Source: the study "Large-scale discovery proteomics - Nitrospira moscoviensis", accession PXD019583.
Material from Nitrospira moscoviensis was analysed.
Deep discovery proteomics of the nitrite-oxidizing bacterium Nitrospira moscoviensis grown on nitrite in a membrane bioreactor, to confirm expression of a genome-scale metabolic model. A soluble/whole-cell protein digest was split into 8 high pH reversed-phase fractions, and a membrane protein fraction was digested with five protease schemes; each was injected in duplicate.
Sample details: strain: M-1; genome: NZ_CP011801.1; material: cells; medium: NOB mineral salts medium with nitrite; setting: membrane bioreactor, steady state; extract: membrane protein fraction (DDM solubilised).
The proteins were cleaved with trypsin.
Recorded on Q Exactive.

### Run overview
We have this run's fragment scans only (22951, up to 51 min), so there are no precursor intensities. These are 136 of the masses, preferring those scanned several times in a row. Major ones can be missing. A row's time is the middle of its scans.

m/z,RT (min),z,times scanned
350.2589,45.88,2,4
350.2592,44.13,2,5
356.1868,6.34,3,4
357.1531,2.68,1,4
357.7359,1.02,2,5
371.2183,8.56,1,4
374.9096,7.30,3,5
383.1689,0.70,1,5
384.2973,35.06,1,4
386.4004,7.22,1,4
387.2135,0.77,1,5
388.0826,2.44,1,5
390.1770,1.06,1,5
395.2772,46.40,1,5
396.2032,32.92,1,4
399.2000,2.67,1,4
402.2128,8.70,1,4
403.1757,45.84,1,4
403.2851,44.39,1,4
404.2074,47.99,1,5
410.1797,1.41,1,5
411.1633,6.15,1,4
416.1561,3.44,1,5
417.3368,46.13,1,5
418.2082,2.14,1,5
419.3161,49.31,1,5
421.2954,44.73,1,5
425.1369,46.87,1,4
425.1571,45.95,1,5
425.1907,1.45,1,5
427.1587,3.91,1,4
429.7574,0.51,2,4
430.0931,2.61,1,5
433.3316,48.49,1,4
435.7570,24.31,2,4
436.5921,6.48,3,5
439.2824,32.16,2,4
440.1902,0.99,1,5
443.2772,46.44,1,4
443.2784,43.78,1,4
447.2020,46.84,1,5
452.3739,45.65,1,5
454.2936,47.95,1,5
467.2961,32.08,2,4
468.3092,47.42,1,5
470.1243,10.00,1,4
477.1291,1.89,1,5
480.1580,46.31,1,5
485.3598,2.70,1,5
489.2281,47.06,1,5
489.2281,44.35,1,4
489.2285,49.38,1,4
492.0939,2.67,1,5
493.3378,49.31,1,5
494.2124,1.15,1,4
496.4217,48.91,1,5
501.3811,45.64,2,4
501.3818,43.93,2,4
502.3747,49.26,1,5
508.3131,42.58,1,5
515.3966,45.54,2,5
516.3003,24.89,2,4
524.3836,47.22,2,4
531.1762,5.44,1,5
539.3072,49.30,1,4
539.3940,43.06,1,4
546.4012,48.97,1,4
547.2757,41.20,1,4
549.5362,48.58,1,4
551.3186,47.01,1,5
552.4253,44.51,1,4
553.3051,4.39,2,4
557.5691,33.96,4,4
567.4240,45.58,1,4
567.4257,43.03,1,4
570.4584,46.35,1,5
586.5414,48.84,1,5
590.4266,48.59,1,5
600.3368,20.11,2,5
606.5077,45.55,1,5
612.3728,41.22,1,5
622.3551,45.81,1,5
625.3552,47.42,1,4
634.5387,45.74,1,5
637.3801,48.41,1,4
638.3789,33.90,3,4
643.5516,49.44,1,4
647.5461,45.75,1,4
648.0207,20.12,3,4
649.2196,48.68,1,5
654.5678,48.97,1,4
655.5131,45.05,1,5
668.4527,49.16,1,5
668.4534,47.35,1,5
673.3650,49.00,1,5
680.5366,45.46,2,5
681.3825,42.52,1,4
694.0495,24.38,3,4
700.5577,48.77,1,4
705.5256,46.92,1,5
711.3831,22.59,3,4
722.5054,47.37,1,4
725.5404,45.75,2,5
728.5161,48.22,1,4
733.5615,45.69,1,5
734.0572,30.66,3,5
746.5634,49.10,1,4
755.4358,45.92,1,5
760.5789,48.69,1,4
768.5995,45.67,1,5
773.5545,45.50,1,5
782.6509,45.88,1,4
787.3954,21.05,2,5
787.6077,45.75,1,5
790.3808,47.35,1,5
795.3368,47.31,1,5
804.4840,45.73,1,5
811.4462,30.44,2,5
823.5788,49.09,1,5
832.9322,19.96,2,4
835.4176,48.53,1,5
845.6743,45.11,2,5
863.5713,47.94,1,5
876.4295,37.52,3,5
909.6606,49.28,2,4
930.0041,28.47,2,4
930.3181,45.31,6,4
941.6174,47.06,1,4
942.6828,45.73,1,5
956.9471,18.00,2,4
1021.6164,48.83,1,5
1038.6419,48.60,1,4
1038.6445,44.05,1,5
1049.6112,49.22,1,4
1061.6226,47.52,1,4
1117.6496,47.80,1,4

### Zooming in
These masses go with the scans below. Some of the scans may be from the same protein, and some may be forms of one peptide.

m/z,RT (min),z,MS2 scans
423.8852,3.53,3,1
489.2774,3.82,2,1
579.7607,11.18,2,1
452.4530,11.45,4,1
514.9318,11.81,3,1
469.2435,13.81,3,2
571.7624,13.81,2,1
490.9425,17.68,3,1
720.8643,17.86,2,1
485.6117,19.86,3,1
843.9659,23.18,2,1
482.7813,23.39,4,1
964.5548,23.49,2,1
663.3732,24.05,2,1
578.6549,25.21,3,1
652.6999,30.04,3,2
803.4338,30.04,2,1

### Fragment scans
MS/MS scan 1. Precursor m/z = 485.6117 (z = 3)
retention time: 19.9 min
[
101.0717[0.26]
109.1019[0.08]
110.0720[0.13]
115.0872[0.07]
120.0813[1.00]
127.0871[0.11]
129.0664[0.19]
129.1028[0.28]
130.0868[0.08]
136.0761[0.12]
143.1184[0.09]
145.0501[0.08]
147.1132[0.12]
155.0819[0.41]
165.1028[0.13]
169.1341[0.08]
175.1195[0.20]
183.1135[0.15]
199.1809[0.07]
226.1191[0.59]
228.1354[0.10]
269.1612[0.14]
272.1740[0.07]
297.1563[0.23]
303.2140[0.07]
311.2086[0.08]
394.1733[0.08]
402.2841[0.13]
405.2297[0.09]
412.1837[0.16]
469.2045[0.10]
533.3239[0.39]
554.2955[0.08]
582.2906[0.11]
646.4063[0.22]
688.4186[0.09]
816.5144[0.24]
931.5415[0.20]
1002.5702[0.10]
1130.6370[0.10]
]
Matched peaks: 147.11 -> y1 +K, 303.21 -> y2 +R, 402.28 -> y3 +V, 533.32 -> y4 +M, 646.41 -> y5 +I, 816.51 -> y7 +GL, 931.54 -> y8 +N[+0.9840], 1002.57 -> y9 +A, 1130.64 -> y11 +GA, 129.07 -> b2 +GA, 228.14 -> b3 +V, 129.10 -> y1-H2O, 130.09 -> y1-NH3, 101.07 -> a2, 226.12 -> internal PGA, 297.16 -> internal PGAA, 412.18 -> internal PGAAN[+0.9840], 469.20 -> internal PGAAN[+0.9840]G
Best hit: GAVPGAAN[+0.9840]GLIMVRK
Certainty: 0.99
From: Large ribosomal subunit protein uL3 (rplC, A0A0K2G9U3)

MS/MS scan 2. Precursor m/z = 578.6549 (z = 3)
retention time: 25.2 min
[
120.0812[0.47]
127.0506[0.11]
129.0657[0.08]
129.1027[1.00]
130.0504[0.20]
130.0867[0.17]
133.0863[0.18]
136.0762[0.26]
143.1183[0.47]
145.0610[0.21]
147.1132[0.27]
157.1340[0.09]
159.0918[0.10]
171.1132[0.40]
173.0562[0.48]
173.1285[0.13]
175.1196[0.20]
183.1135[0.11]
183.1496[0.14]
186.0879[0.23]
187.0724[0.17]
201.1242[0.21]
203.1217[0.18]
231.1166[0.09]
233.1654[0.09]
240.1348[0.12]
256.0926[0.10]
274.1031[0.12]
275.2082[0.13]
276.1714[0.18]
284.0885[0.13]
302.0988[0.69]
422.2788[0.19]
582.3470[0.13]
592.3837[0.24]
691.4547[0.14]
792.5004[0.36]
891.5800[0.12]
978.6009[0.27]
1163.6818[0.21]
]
Matched peaks: 147.11 -> y1 +K, 275.21 -> y2 +K, 422.28 -> y3 +F, 592.38 -> y5 +GI, 691.45 -> y6 +V, 792.50 -> y7 +T, 978.60 -> y9 +SV, 1163.68 -> y11 +GQ, 582.35 -> y11^2, 173.06 -> b2 +DG, 302.10 -> b3 +E, 129.10 -> y1-H2O, 130.09 -> y1-NH3, 284.09 -> b3-H2O, 145.06 -> a2, 274.10 -> a3, 143.12 -> internal VA-CO, 171.11 -> internal VA, 173.13 -> internal VT-CO, 183.11 -> internal VT-H2O, 186.09 -> internal GQ, 187.07 -> internal GE, 201.12 -> internal VT, 276.17 -> internal FK, 120.08 -> imm. F
Best hit: DGEVAVGQSVTVGIFKK
Certainty: 0.99
From: Large ribosomal subunit protein uL3 (rplC, A0A0K2G9U3)

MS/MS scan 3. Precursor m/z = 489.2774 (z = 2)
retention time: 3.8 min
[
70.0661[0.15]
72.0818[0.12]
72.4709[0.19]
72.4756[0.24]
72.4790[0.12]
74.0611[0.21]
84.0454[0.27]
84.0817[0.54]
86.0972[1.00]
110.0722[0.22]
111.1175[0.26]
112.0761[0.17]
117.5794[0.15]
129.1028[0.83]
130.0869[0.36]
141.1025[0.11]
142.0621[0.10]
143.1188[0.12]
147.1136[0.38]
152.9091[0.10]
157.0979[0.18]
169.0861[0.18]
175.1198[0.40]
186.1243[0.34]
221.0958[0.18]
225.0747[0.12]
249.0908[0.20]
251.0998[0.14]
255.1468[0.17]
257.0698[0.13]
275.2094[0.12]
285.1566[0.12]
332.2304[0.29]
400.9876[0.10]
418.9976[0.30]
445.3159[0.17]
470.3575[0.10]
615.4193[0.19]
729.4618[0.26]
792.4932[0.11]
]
Matched peaks: 147.11 -> y1 +K, 275.21 -> y2 +K, 332.23 -> y3 +G, 445.32 -> y4 +L, 615.42 -> y6 +GL, 729.46 -> y7 +N, 249.09 -> b2 +M[+15.9949]T, 129.10 -> y1-H2O, 130.09 -> y1-NH3, 221.10 -> a2, 285.16 -> internal NGL, 74.06 -> imm. T, 84.08 -> imm. K-NH3, 86.10 -> imm. L/I
Best hit: M[+15.9949]TNGLLGKK
Certainty: 0.99
From: Large ribosomal subunit protein uL3 (rplC, A0A0K2G9U3)

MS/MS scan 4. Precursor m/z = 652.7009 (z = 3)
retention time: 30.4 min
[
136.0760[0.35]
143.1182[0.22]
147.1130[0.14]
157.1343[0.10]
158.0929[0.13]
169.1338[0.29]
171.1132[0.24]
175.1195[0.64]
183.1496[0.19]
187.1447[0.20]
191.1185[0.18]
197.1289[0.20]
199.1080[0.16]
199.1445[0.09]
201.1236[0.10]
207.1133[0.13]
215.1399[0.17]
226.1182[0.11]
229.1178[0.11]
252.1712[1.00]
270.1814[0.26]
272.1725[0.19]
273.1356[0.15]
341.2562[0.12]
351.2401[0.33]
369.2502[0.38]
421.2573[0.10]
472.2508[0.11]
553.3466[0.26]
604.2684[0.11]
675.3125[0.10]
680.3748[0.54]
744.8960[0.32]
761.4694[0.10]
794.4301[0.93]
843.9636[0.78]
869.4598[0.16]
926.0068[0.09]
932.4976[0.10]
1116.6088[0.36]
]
Matched peaks: 175.12 -> y1 +R, 421.26 -> y3 +FV, 761.47 -> y6 +NLL, 1116.61 -> y9 +PEE, 680.37 -> y11^2 +SR, 744.90 -> y12^2 +E, 794.43 -> y13^2 +V, 843.96 -> y14^2 +V, 270.18 -> b2 +[+27.9949]-LK, 369.25 -> b3 +V, 158.09 -> y1-NH3, 252.17 -> b2-H2O, 351.24 -> b3-H2O, 341.26 -> a3, 199.14 -> internal VV, 201.12 -> internal VE-CO, 229.12 -> internal VE, 472.25 -> internal VESR
Best hit: [+27.9949]-LKVVESRPEENLLFVR
Certainty: 0.85
From: Large ribosomal subunit protein uL3 (rplC, A0A0K2G9U3)

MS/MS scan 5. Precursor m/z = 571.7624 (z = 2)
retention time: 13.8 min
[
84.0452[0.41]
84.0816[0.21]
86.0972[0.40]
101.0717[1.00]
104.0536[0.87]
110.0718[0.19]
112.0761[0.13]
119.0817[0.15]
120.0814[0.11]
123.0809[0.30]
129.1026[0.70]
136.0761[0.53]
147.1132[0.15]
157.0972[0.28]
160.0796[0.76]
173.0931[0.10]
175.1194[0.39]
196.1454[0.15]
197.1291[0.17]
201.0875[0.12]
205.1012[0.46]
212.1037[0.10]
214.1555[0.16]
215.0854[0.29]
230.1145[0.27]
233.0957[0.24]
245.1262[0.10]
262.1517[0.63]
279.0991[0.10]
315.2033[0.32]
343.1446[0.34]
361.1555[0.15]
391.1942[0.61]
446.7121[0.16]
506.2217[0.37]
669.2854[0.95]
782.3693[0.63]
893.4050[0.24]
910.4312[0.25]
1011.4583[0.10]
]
Matched peaks: 175.12 -> y1 +R, 262.15 -> y2 +S, 391.19 -> y3 +E, 506.22 -> y4 +D, 669.29 -> y5 +Y, 782.37 -> y6 +I, 910.43 -> y7 +Q, 233.10 -> b2 +MT, 361.16 -> b3 +Q, 245.13 -> y2-NH3, 893.41 -> y7-NH3, 446.71 -> y7-H2O^2, 215.09 -> b2-H2O, 343.14 -> b3-H2O, 205.10 -> a2, 212.10 -> internal TQ-H2O, 230.11 -> internal TQ, 279.10 -> internal YD, 84.05 -> imm. E-H2O, 86.10 -> imm. L/I, 101.07 -> imm. Q, 104.05 -> imm. M, 136.08 -> imm. Y
Best hit: MTQIYDESR
Certainty: 0.99
From: Large ribosomal subunit protein uL3 (rplC, A0A0K2G9U3)

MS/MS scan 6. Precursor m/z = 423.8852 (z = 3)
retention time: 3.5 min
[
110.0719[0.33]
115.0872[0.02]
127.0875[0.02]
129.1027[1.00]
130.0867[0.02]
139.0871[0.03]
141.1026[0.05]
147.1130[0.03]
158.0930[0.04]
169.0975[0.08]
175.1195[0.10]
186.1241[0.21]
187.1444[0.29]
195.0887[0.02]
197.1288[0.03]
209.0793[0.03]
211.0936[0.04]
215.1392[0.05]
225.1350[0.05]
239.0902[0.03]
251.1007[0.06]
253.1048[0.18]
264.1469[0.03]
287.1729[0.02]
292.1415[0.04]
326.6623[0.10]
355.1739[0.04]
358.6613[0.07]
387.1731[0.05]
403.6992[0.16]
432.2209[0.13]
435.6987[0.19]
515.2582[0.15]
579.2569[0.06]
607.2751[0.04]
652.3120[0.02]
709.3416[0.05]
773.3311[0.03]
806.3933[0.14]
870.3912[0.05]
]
Matched peaks: 175.12 -> y1 +R, 432.22 -> y4 +GAE, 579.26 -> y5 +M[+15.9949], 358.66 -> y6^2 +H, 773.33 -> y7 +G, 387.17 -> y7^2, 870.39 -> y8 +P, 435.70 -> y8^2, 186.12 -> b2 +GK, 287.17 -> b3 +T, 158.09 -> y1-NH3, 515.26 -> y5-CH4SO, 326.66 -> y6-CH4SO^2, 709.34 -> y7-CH4SO, 355.17 -> y7-CH4SO^2, 806.39 -> y8-CH4SO, 403.70 -> y8-CH4SO^2, 169.10 -> b2-NH3, 292.14 -> internal PGH, 110.07 -> imm. H
Best hit: GKTLPGHM[+15.9949]GAER
Certainty: 0.99
From: Large ribosomal subunit protein uL3 (rplC, A0A0K2G9U3)

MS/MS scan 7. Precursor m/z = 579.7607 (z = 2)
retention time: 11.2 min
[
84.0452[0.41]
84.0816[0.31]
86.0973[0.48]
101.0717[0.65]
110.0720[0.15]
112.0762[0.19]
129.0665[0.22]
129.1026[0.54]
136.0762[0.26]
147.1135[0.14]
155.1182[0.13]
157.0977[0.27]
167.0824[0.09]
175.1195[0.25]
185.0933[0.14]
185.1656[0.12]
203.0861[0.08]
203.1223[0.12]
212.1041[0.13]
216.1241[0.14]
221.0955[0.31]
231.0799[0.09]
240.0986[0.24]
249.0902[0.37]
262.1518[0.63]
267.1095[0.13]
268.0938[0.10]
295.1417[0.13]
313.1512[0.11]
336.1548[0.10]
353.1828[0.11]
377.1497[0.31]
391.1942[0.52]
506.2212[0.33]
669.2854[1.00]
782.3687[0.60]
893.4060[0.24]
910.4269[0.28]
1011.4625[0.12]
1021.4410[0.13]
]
Relative to scan 5, the neutral mass is about 16.00 Da heavier. Shared peaks include scan 5's y1, y2, y3, y4, y5, y6 and y7. Shifted by that mass: scan 5's b2 to 249.09, b3 to 377.15.
Matched peaks: 175.12 -> y1 +R, 262.15 -> y2 +S, 391.19 -> y3 +E, 506.22 -> y4 +D, 669.29 -> y5 +Y, 782.37 -> y6 +I, 910.43 -> y7 +Q, 249.09 -> b2 +M[+15.9949]T, 377.15 -> b3 +Q, 893.41 -> y7-NH3, 185.09 -> b2-CH4SO, 231.08 -> b2-H2O, 313.15 -> b3-CH4SO, 221.10 -> a2, 84.05 -> imm. E-H2O, 86.10 -> imm. L/I, 101.07 -> imm. Q, 136.08 -> imm. Y
Best hit: M[+15.9949]TQIYDESR
Certainty: 0.99
From: Large ribosomal subunit protein uL3 (rplC, A0A0K2G9U3)

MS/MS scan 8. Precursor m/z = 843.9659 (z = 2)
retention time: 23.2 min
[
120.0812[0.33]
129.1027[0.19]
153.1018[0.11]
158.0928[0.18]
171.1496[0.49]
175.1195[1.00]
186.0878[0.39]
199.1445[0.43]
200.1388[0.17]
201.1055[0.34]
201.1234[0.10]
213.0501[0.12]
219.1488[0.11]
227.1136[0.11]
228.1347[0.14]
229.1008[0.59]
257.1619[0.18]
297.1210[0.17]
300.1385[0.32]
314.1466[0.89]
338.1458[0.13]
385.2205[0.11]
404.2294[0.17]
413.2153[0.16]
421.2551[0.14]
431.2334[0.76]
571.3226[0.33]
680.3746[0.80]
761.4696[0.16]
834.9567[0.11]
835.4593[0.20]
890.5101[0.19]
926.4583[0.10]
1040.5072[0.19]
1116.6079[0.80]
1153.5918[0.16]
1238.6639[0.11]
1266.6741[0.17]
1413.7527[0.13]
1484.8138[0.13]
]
Compared with scan 4, this peptide measures about 269.16 Da lighter. Recurring here: that scan's y1, y3, y6, y9 and y11^2.
Matched peaks: 175.12 -> y1 +R, 421.26 -> y3 +FV, 761.47 -> y6 +NLL, 890.51 -> y7 +E, 1116.61 -> y9 +PE, 680.37 -> y11^2 +SR, 199.14 -> b2 +VV, 571.32 -> b5 +ESR, 926.46 -> b8 +PEE, 1040.51 -> b9 +N, 1153.59 -> b10 +L, 1266.67 -> b11 +L, 1413.75 -> b12 +F, 158.09 -> y1-NH3, 257.16 -> y2-NH3, 404.23 -> y3-NH3, 171.15 -> a2, 834.96 -> precursor-H2O^2, 835.46 -> precursor-NH3^2, 200.14 -> internal NL-CO, 228.13 -> internal NL, 120.08 -> imm. F
Best hit: VVESRPEENLLFVR
Certainty: 0.99
From: Large ribosomal subunit protein uL3 (rplC, A0A0K2G9U3)

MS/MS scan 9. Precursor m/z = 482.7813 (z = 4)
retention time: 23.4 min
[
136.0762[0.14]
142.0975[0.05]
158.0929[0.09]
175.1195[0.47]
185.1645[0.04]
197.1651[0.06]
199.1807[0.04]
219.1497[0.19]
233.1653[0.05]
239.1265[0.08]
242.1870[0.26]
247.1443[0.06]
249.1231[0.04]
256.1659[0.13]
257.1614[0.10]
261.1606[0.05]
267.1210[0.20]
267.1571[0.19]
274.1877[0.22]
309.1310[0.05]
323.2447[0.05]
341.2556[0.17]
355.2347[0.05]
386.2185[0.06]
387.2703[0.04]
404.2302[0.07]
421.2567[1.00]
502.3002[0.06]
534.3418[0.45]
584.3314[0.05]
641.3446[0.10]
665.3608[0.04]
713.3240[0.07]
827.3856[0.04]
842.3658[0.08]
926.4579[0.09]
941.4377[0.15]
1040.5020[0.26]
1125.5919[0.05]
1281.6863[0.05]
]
Relative to scan 4, the neutral mass is about 27.98 Da lighter. The peaks in common include scan 4's y1 and y3. Shifted by that mass: scan 4's b3 to 341.26.
Matched peaks: 175.12 -> y1 +R, 274.19 -> y2 +V, 421.26 -> y3 +F, 534.34 -> y4 +L, 242.19 -> b2 +LK, 341.26 -> b3 +V, 1281.69 -> b11, 641.34 -> b11^2, 158.09 -> y1-NH3, 257.16 -> y2-NH3, 404.23 -> y3-NH3, 323.24 -> b3-H2O, 219.15 -> internal FV-CO, 233.17 -> internal LF-CO, 247.14 -> internal FV, 261.16 -> internal LF
Best hit: LKVVESRPEENLLFVR
Certainty: 0.99
From: Large ribosomal subunit protein uL3 (rplC, A0A0K2G9U3)

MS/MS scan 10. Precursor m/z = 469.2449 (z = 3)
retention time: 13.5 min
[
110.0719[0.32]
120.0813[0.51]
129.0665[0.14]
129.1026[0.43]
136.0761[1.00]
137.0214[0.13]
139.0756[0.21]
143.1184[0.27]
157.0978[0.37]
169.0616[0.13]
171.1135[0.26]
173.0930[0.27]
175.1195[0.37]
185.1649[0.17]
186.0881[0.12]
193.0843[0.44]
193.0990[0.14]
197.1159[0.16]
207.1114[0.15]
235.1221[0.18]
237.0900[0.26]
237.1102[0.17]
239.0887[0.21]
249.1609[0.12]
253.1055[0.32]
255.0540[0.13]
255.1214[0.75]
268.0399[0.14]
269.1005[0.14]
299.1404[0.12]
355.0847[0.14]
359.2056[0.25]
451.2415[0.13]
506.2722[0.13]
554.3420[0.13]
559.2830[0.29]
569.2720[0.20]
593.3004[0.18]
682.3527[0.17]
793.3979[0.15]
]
Matched peaks: 175.12 -> y1 +R, 359.21 -> y3 +PS, 506.27 -> y4 +F, 593.30 -> y5 +S, 451.24 -> b5-H2O, 120.08 -> imm. F
Best hit: RAPGSIGSSSFPSR
Certainty: 0.80
From: Large ribosomal subunit protein uL3 (rplC, A0A0K2G9U3), if the peptide is right

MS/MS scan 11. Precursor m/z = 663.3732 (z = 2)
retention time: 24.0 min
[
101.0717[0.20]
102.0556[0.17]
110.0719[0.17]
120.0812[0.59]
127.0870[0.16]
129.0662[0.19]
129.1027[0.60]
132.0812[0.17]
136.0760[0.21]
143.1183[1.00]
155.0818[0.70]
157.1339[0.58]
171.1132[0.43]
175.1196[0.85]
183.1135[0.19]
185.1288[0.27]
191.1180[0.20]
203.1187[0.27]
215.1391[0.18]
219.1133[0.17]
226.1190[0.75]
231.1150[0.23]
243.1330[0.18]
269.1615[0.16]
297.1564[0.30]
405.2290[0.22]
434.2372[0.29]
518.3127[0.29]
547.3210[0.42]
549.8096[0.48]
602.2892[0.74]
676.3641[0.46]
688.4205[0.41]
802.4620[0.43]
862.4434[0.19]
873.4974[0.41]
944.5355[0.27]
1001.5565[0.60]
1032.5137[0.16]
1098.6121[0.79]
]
Compared with scan 1, the neutral mass is about 129.08 Da lighter. The peaks in common include scan 1's b2. Moved by the same mass: scan 1's y8 to 802.46 (y7 here), y9 to 873.50 (y8 here), y11 to 1001.56 (y10 here).
Matched peaks: 175.12 -> y1 +R, 405.23 -> y3 +MV, 518.31 -> y4 +I, 688.42 -> y6 +GL, 802.46 -> y7 +N, 873.50 -> y8 +A, 944.54 -> y9 +A, 1001.56 -> y10 +G, 1098.61 -> y11 +P, 549.81 -> y11^2, 129.07 -> b2 +GA, 101.07 -> a2, 226.12 -> internal PGA, 297.16 -> internal PGAA
Best hit: GAVPGAANGLIMVR
Certainty: 0.99
From: Large ribosomal subunit protein uL3 (rplC, A0A0K2G9U3)

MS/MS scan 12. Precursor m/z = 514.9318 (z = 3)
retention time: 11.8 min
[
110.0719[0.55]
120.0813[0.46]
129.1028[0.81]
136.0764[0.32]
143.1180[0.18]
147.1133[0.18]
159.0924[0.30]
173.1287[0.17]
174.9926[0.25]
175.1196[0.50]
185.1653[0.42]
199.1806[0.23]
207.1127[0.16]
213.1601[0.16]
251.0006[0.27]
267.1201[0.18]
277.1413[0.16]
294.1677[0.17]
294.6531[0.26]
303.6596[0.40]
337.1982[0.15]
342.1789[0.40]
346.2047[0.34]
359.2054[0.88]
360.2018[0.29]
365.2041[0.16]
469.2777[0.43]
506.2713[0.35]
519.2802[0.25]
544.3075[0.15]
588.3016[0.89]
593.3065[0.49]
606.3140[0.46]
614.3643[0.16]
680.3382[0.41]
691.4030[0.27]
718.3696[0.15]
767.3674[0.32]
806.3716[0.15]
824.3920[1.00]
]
Matched peaks: 175.12 -> y1 +R, 359.21 -> y3 +PS, 506.27 -> y4 +F, 593.31 -> y5 +S, 680.34 -> y6 +S, 767.37 -> y7 +S, 824.39 -> y8 +G, 294.17 -> b2 +HR, 365.20 -> b3 +A, 519.28 -> b5 +PG, 606.31 -> b6 +S, 303.66 -> b6^2, 360.20 -> b7^2 +I, 342.18 -> y3-NH3, 277.14 -> b2-NH3, 588.30 -> b6-H2O, 294.65 -> b6-H2O^2, 110.07 -> imm. H, 120.08 -> imm. F
Best hit: HRAPGSIGSSSFPSR
Certainty: 0.99
From: Large ribosomal subunit protein uL3 (rplC, A0A0K2G9U3)

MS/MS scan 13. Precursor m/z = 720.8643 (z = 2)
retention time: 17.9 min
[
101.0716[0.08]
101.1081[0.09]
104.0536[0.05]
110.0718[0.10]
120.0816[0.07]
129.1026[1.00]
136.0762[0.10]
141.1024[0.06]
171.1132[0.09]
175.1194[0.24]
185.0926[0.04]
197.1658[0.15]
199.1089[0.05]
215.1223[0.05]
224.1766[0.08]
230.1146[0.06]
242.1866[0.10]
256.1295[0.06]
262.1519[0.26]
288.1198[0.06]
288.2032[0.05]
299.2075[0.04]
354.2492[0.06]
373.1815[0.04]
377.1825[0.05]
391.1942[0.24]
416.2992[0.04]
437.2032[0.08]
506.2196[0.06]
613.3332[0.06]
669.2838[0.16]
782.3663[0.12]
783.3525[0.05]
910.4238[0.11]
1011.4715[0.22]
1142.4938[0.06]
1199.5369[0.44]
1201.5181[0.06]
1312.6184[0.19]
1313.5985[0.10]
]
Against scan 5, the neutral mass is about 298.20 Da heavier. The peaks in common include that scan's y1, y2, y3, y4, y5, y6 and y7.
Matched peaks: 175.12 -> y1 +R, 262.15 -> y2 +S, 391.19 -> y3 +E, 506.22 -> y4 +D, 669.28 -> y5 +Y, 782.37 -> y6 +I, 910.42 -> y7 +Q, 1011.47 -> y8 +T, 1199.54 -> y10 +GM, 1312.62 -> y11 +L, 242.19 -> b2 +KL, 299.21 -> b3 +G, 373.18 -> y3-H2O, 224.18 -> b2-H2O, 101.11 -> a1, 171.11 -> internal LG, 230.11 -> internal TQ, 101.07 -> imm. Q, 104.05 -> imm. M, 136.08 -> imm. Y
Best hit: KLGMTQIYDESR
Certainty: 0.99
From: Large ribosomal subunit protein uL3 (rplC, A0A0K2G9U3)

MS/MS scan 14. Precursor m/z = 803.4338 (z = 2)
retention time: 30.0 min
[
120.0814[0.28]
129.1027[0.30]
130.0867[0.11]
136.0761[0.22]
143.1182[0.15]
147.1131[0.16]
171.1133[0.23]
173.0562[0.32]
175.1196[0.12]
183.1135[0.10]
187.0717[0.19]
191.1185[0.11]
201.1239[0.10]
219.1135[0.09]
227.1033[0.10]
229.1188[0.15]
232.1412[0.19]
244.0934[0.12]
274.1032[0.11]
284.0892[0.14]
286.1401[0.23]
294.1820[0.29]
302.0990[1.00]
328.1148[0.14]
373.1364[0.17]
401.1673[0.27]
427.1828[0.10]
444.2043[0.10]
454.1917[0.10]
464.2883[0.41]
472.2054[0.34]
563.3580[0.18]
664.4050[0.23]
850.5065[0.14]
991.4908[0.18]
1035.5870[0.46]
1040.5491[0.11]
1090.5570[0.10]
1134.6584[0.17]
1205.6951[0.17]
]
Relative to scan 2, this peptide measures about 128.09 Da lighter. The peaks in common include that scan's b2, b3 and y1. Shifted by that mass: that scan's y3 to 294.18 (y2 here), y5 to 464.29 (y4 here), y6 to 563.36 (y5 here), y7 to 664.41 (y6 here), y9 to 850.51 (y8 here).
Matched peaks: 147.11 -> y1 +K, 294.18 -> y2 +F, 464.29 -> y4 +GI, 563.36 -> y5 +V, 664.41 -> y6 +T, 850.51 -> y8 +SV, 1035.59 -> y10 +GQ, 1134.66 -> y11 +V, 1205.70 -> y12 +A, 173.06 -> b2 +DG, 302.10 -> b3 +E, 401.17 -> b4 +V, 472.21 -> b5 +A, 129.10 -> y1-H2O, 130.09 -> y1-NH3, 284.09 -> b3-H2O, 454.19 -> b5-H2O, 274.10 -> a3, 143.12 -> internal VA-CO, 171.11 -> internal VA, 183.11 -> internal VT-H2O, 187.07 -> internal GE, 201.12 -> internal VT, 229.12 -> internal EV, 286.14 -> internal GEV, 120.08 -> imm. F
Best hit: DGEVAVGQSVTVGIFK
Certainty: 0.99
From: Large ribosomal subunit protein uL3 (rplC, A0A0K2G9U3)

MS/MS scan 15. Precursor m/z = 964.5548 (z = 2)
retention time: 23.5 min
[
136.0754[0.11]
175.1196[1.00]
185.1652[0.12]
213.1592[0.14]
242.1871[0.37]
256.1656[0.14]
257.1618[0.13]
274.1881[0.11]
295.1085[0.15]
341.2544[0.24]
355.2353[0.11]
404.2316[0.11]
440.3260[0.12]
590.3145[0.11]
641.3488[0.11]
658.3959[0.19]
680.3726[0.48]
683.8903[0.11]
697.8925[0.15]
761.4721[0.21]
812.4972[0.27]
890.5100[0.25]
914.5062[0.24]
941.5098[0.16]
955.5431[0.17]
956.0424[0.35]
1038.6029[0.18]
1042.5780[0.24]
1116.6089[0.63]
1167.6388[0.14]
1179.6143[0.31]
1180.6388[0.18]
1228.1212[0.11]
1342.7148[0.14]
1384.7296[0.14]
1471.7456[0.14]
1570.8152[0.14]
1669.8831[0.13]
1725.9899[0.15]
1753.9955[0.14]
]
Same neutral mass as scan 9, at another charge and at about the same time. Shared peaks include scan 9's b2, b3, b11^2, y1 and y2.
Matched peaks: 175.12 -> y1 +R, 274.19 -> y2 +V, 761.47 -> y6, 890.51 -> y7 +E, 1116.61 -> y9 +PE, 680.37 -> y11^2 +SR, 242.19 -> b2 +LK, 341.25 -> b3 +V, 440.33 -> b4 +V, 812.50 -> b7 +ESR, 1038.60 -> b9 +PE, 1167.64 -> b10 +E, 641.35 -> b11^2 +N, 697.89 -> b12^2 +L, 1754.00 -> b15 +LFV, 257.16 -> y2-NH3, 404.23 -> y3-NH3, 1342.71 -> y11-NH3, 1471.75 -> y12-NH3, 1570.82 -> y13-NH3, 1669.88 -> y14-NH3, 1725.99 -> a15, 955.54 -> precursor-H2O^2, 956.04 -> precursor-NH3^2
Best hit: LKVVESRPEENLLFVR
Certainty: 0.99
From: Large ribosomal subunit protein uL3 (rplC, A0A0K2G9U3)

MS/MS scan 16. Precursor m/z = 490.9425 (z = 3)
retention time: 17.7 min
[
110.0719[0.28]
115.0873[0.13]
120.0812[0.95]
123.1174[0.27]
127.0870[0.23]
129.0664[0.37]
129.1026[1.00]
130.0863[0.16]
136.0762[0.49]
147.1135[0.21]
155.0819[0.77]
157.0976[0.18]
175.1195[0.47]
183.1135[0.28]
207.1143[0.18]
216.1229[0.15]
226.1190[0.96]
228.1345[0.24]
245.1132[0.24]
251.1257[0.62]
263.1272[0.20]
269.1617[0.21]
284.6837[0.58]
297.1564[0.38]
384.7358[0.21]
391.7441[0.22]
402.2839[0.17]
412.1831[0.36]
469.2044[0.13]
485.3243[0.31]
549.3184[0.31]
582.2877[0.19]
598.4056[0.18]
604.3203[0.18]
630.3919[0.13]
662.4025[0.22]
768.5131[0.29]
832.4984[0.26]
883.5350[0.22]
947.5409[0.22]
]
Against scan 1, this peptide measures about 15.99 Da heavier. The peaks in common include that scan's b2, b3, y1 and y3. Moved by the same mass: that scan's y4 to 549.32, y5 to 662.40, y8 to 947.54.
Matched peaks: 147.11 -> y1 +K, 402.28 -> y3 +VR, 549.32 -> y4 +M[+15.9949], 662.40 -> y5 +I, 947.54 -> y8 +N[+0.9840]GL, 129.07 -> b2 +GA, 228.13 -> b3 +V, 129.10 -> y1-H2O, 130.09 -> y1-NH3, 485.32 -> y4-CH4SO, 598.41 -> y5-CH4SO, 768.51 -> y7-CH4SO, 883.54 -> y8-CH4SO
Best hit: GAVPGAAN[+0.9840]GLIM[+15.9949]VRK
Certainty: 0.98
From: Large ribosomal subunit protein uL3 (rplC, A0A0K2G9U3)

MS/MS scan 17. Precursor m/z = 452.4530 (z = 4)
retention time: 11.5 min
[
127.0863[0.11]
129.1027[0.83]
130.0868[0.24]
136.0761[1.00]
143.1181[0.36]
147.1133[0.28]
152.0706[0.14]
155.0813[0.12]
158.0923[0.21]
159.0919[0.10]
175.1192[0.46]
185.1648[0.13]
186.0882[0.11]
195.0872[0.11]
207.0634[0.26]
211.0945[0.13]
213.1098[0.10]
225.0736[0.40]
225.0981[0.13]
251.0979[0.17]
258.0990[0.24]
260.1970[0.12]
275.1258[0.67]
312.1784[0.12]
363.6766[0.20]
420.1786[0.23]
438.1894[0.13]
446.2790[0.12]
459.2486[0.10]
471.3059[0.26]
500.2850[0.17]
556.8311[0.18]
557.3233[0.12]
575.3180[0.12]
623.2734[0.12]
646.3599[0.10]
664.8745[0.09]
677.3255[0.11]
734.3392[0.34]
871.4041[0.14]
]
Matched peaks: 175.12 -> y1 +R, 312.18 -> y2 +H, 459.25 -> y3 +F, 677.33 -> y5 +SM, 734.34 -> y6 +G, 871.40 -> y7 +H, 275.13 -> b2 +HH, 438.19 -> b3 +Y, 623.27 -> b6 +AGG, 158.09 -> y1-NH3, 420.18 -> b3-H2O, 186.09 -> internal AGG, 136.08 -> imm. Y
Best hit: HHYAGGPESHGSMFHR
Certainty: 0.99
From: Large ribosomal subunit protein uL3 (rplC, A0A0K2G9U3)

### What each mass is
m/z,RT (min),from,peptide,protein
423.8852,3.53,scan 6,GKTLPGHM[+15.9949]GAER,rplC
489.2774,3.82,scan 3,M[+15.9949]TNGLLGKK,rplC
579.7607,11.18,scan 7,M[+15.9949]TQIYDESR,rplC
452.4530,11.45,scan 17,HHYAGGPESHGSMFHR,rplC
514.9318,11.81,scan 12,HRAPGSIGSSSFPSR,rplC
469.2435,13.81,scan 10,RAPGSIGSSSFPSR (uncertain),"rplC, if the peptide is right"
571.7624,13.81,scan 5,MTQIYDESR,rplC
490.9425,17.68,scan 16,GAVPGAAN[+0.9840]GLIM[+15.9949]VRK,rplC
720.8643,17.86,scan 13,KLGMTQIYDESR,rplC
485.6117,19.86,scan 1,GAVPGAAN[+0.9840]GLIMVRK,rplC
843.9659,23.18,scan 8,VVESRPEENLLFVR,rplC
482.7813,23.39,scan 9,LKVVESRPEENLLFVR,rplC
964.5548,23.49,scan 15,LKVVESRPEENLLFVR,rplC
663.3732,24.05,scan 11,GAVPGAANGLIMVR,rplC
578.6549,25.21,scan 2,DGEVAVGQSVTVGIFKK,rplC
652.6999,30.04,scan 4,[+27.9949]-LKVVESRPEENLLFVR,rplC
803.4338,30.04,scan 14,DGEVAVGQSVTVGIFK,rplC

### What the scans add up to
- Scans 1, 2, 3, 4, 5, 6, 7, 8, 9, 11, 12, 13, 14, 15, 16 and 17: 12 peptides of Large ribosomal subunit protein uL3 (rplC, A0A0K2G9U3). These scans cover residues 1-20, 85-101, 123-151, 155-166 and 172-202 of its 206 residues. Scan 10 may belong here too.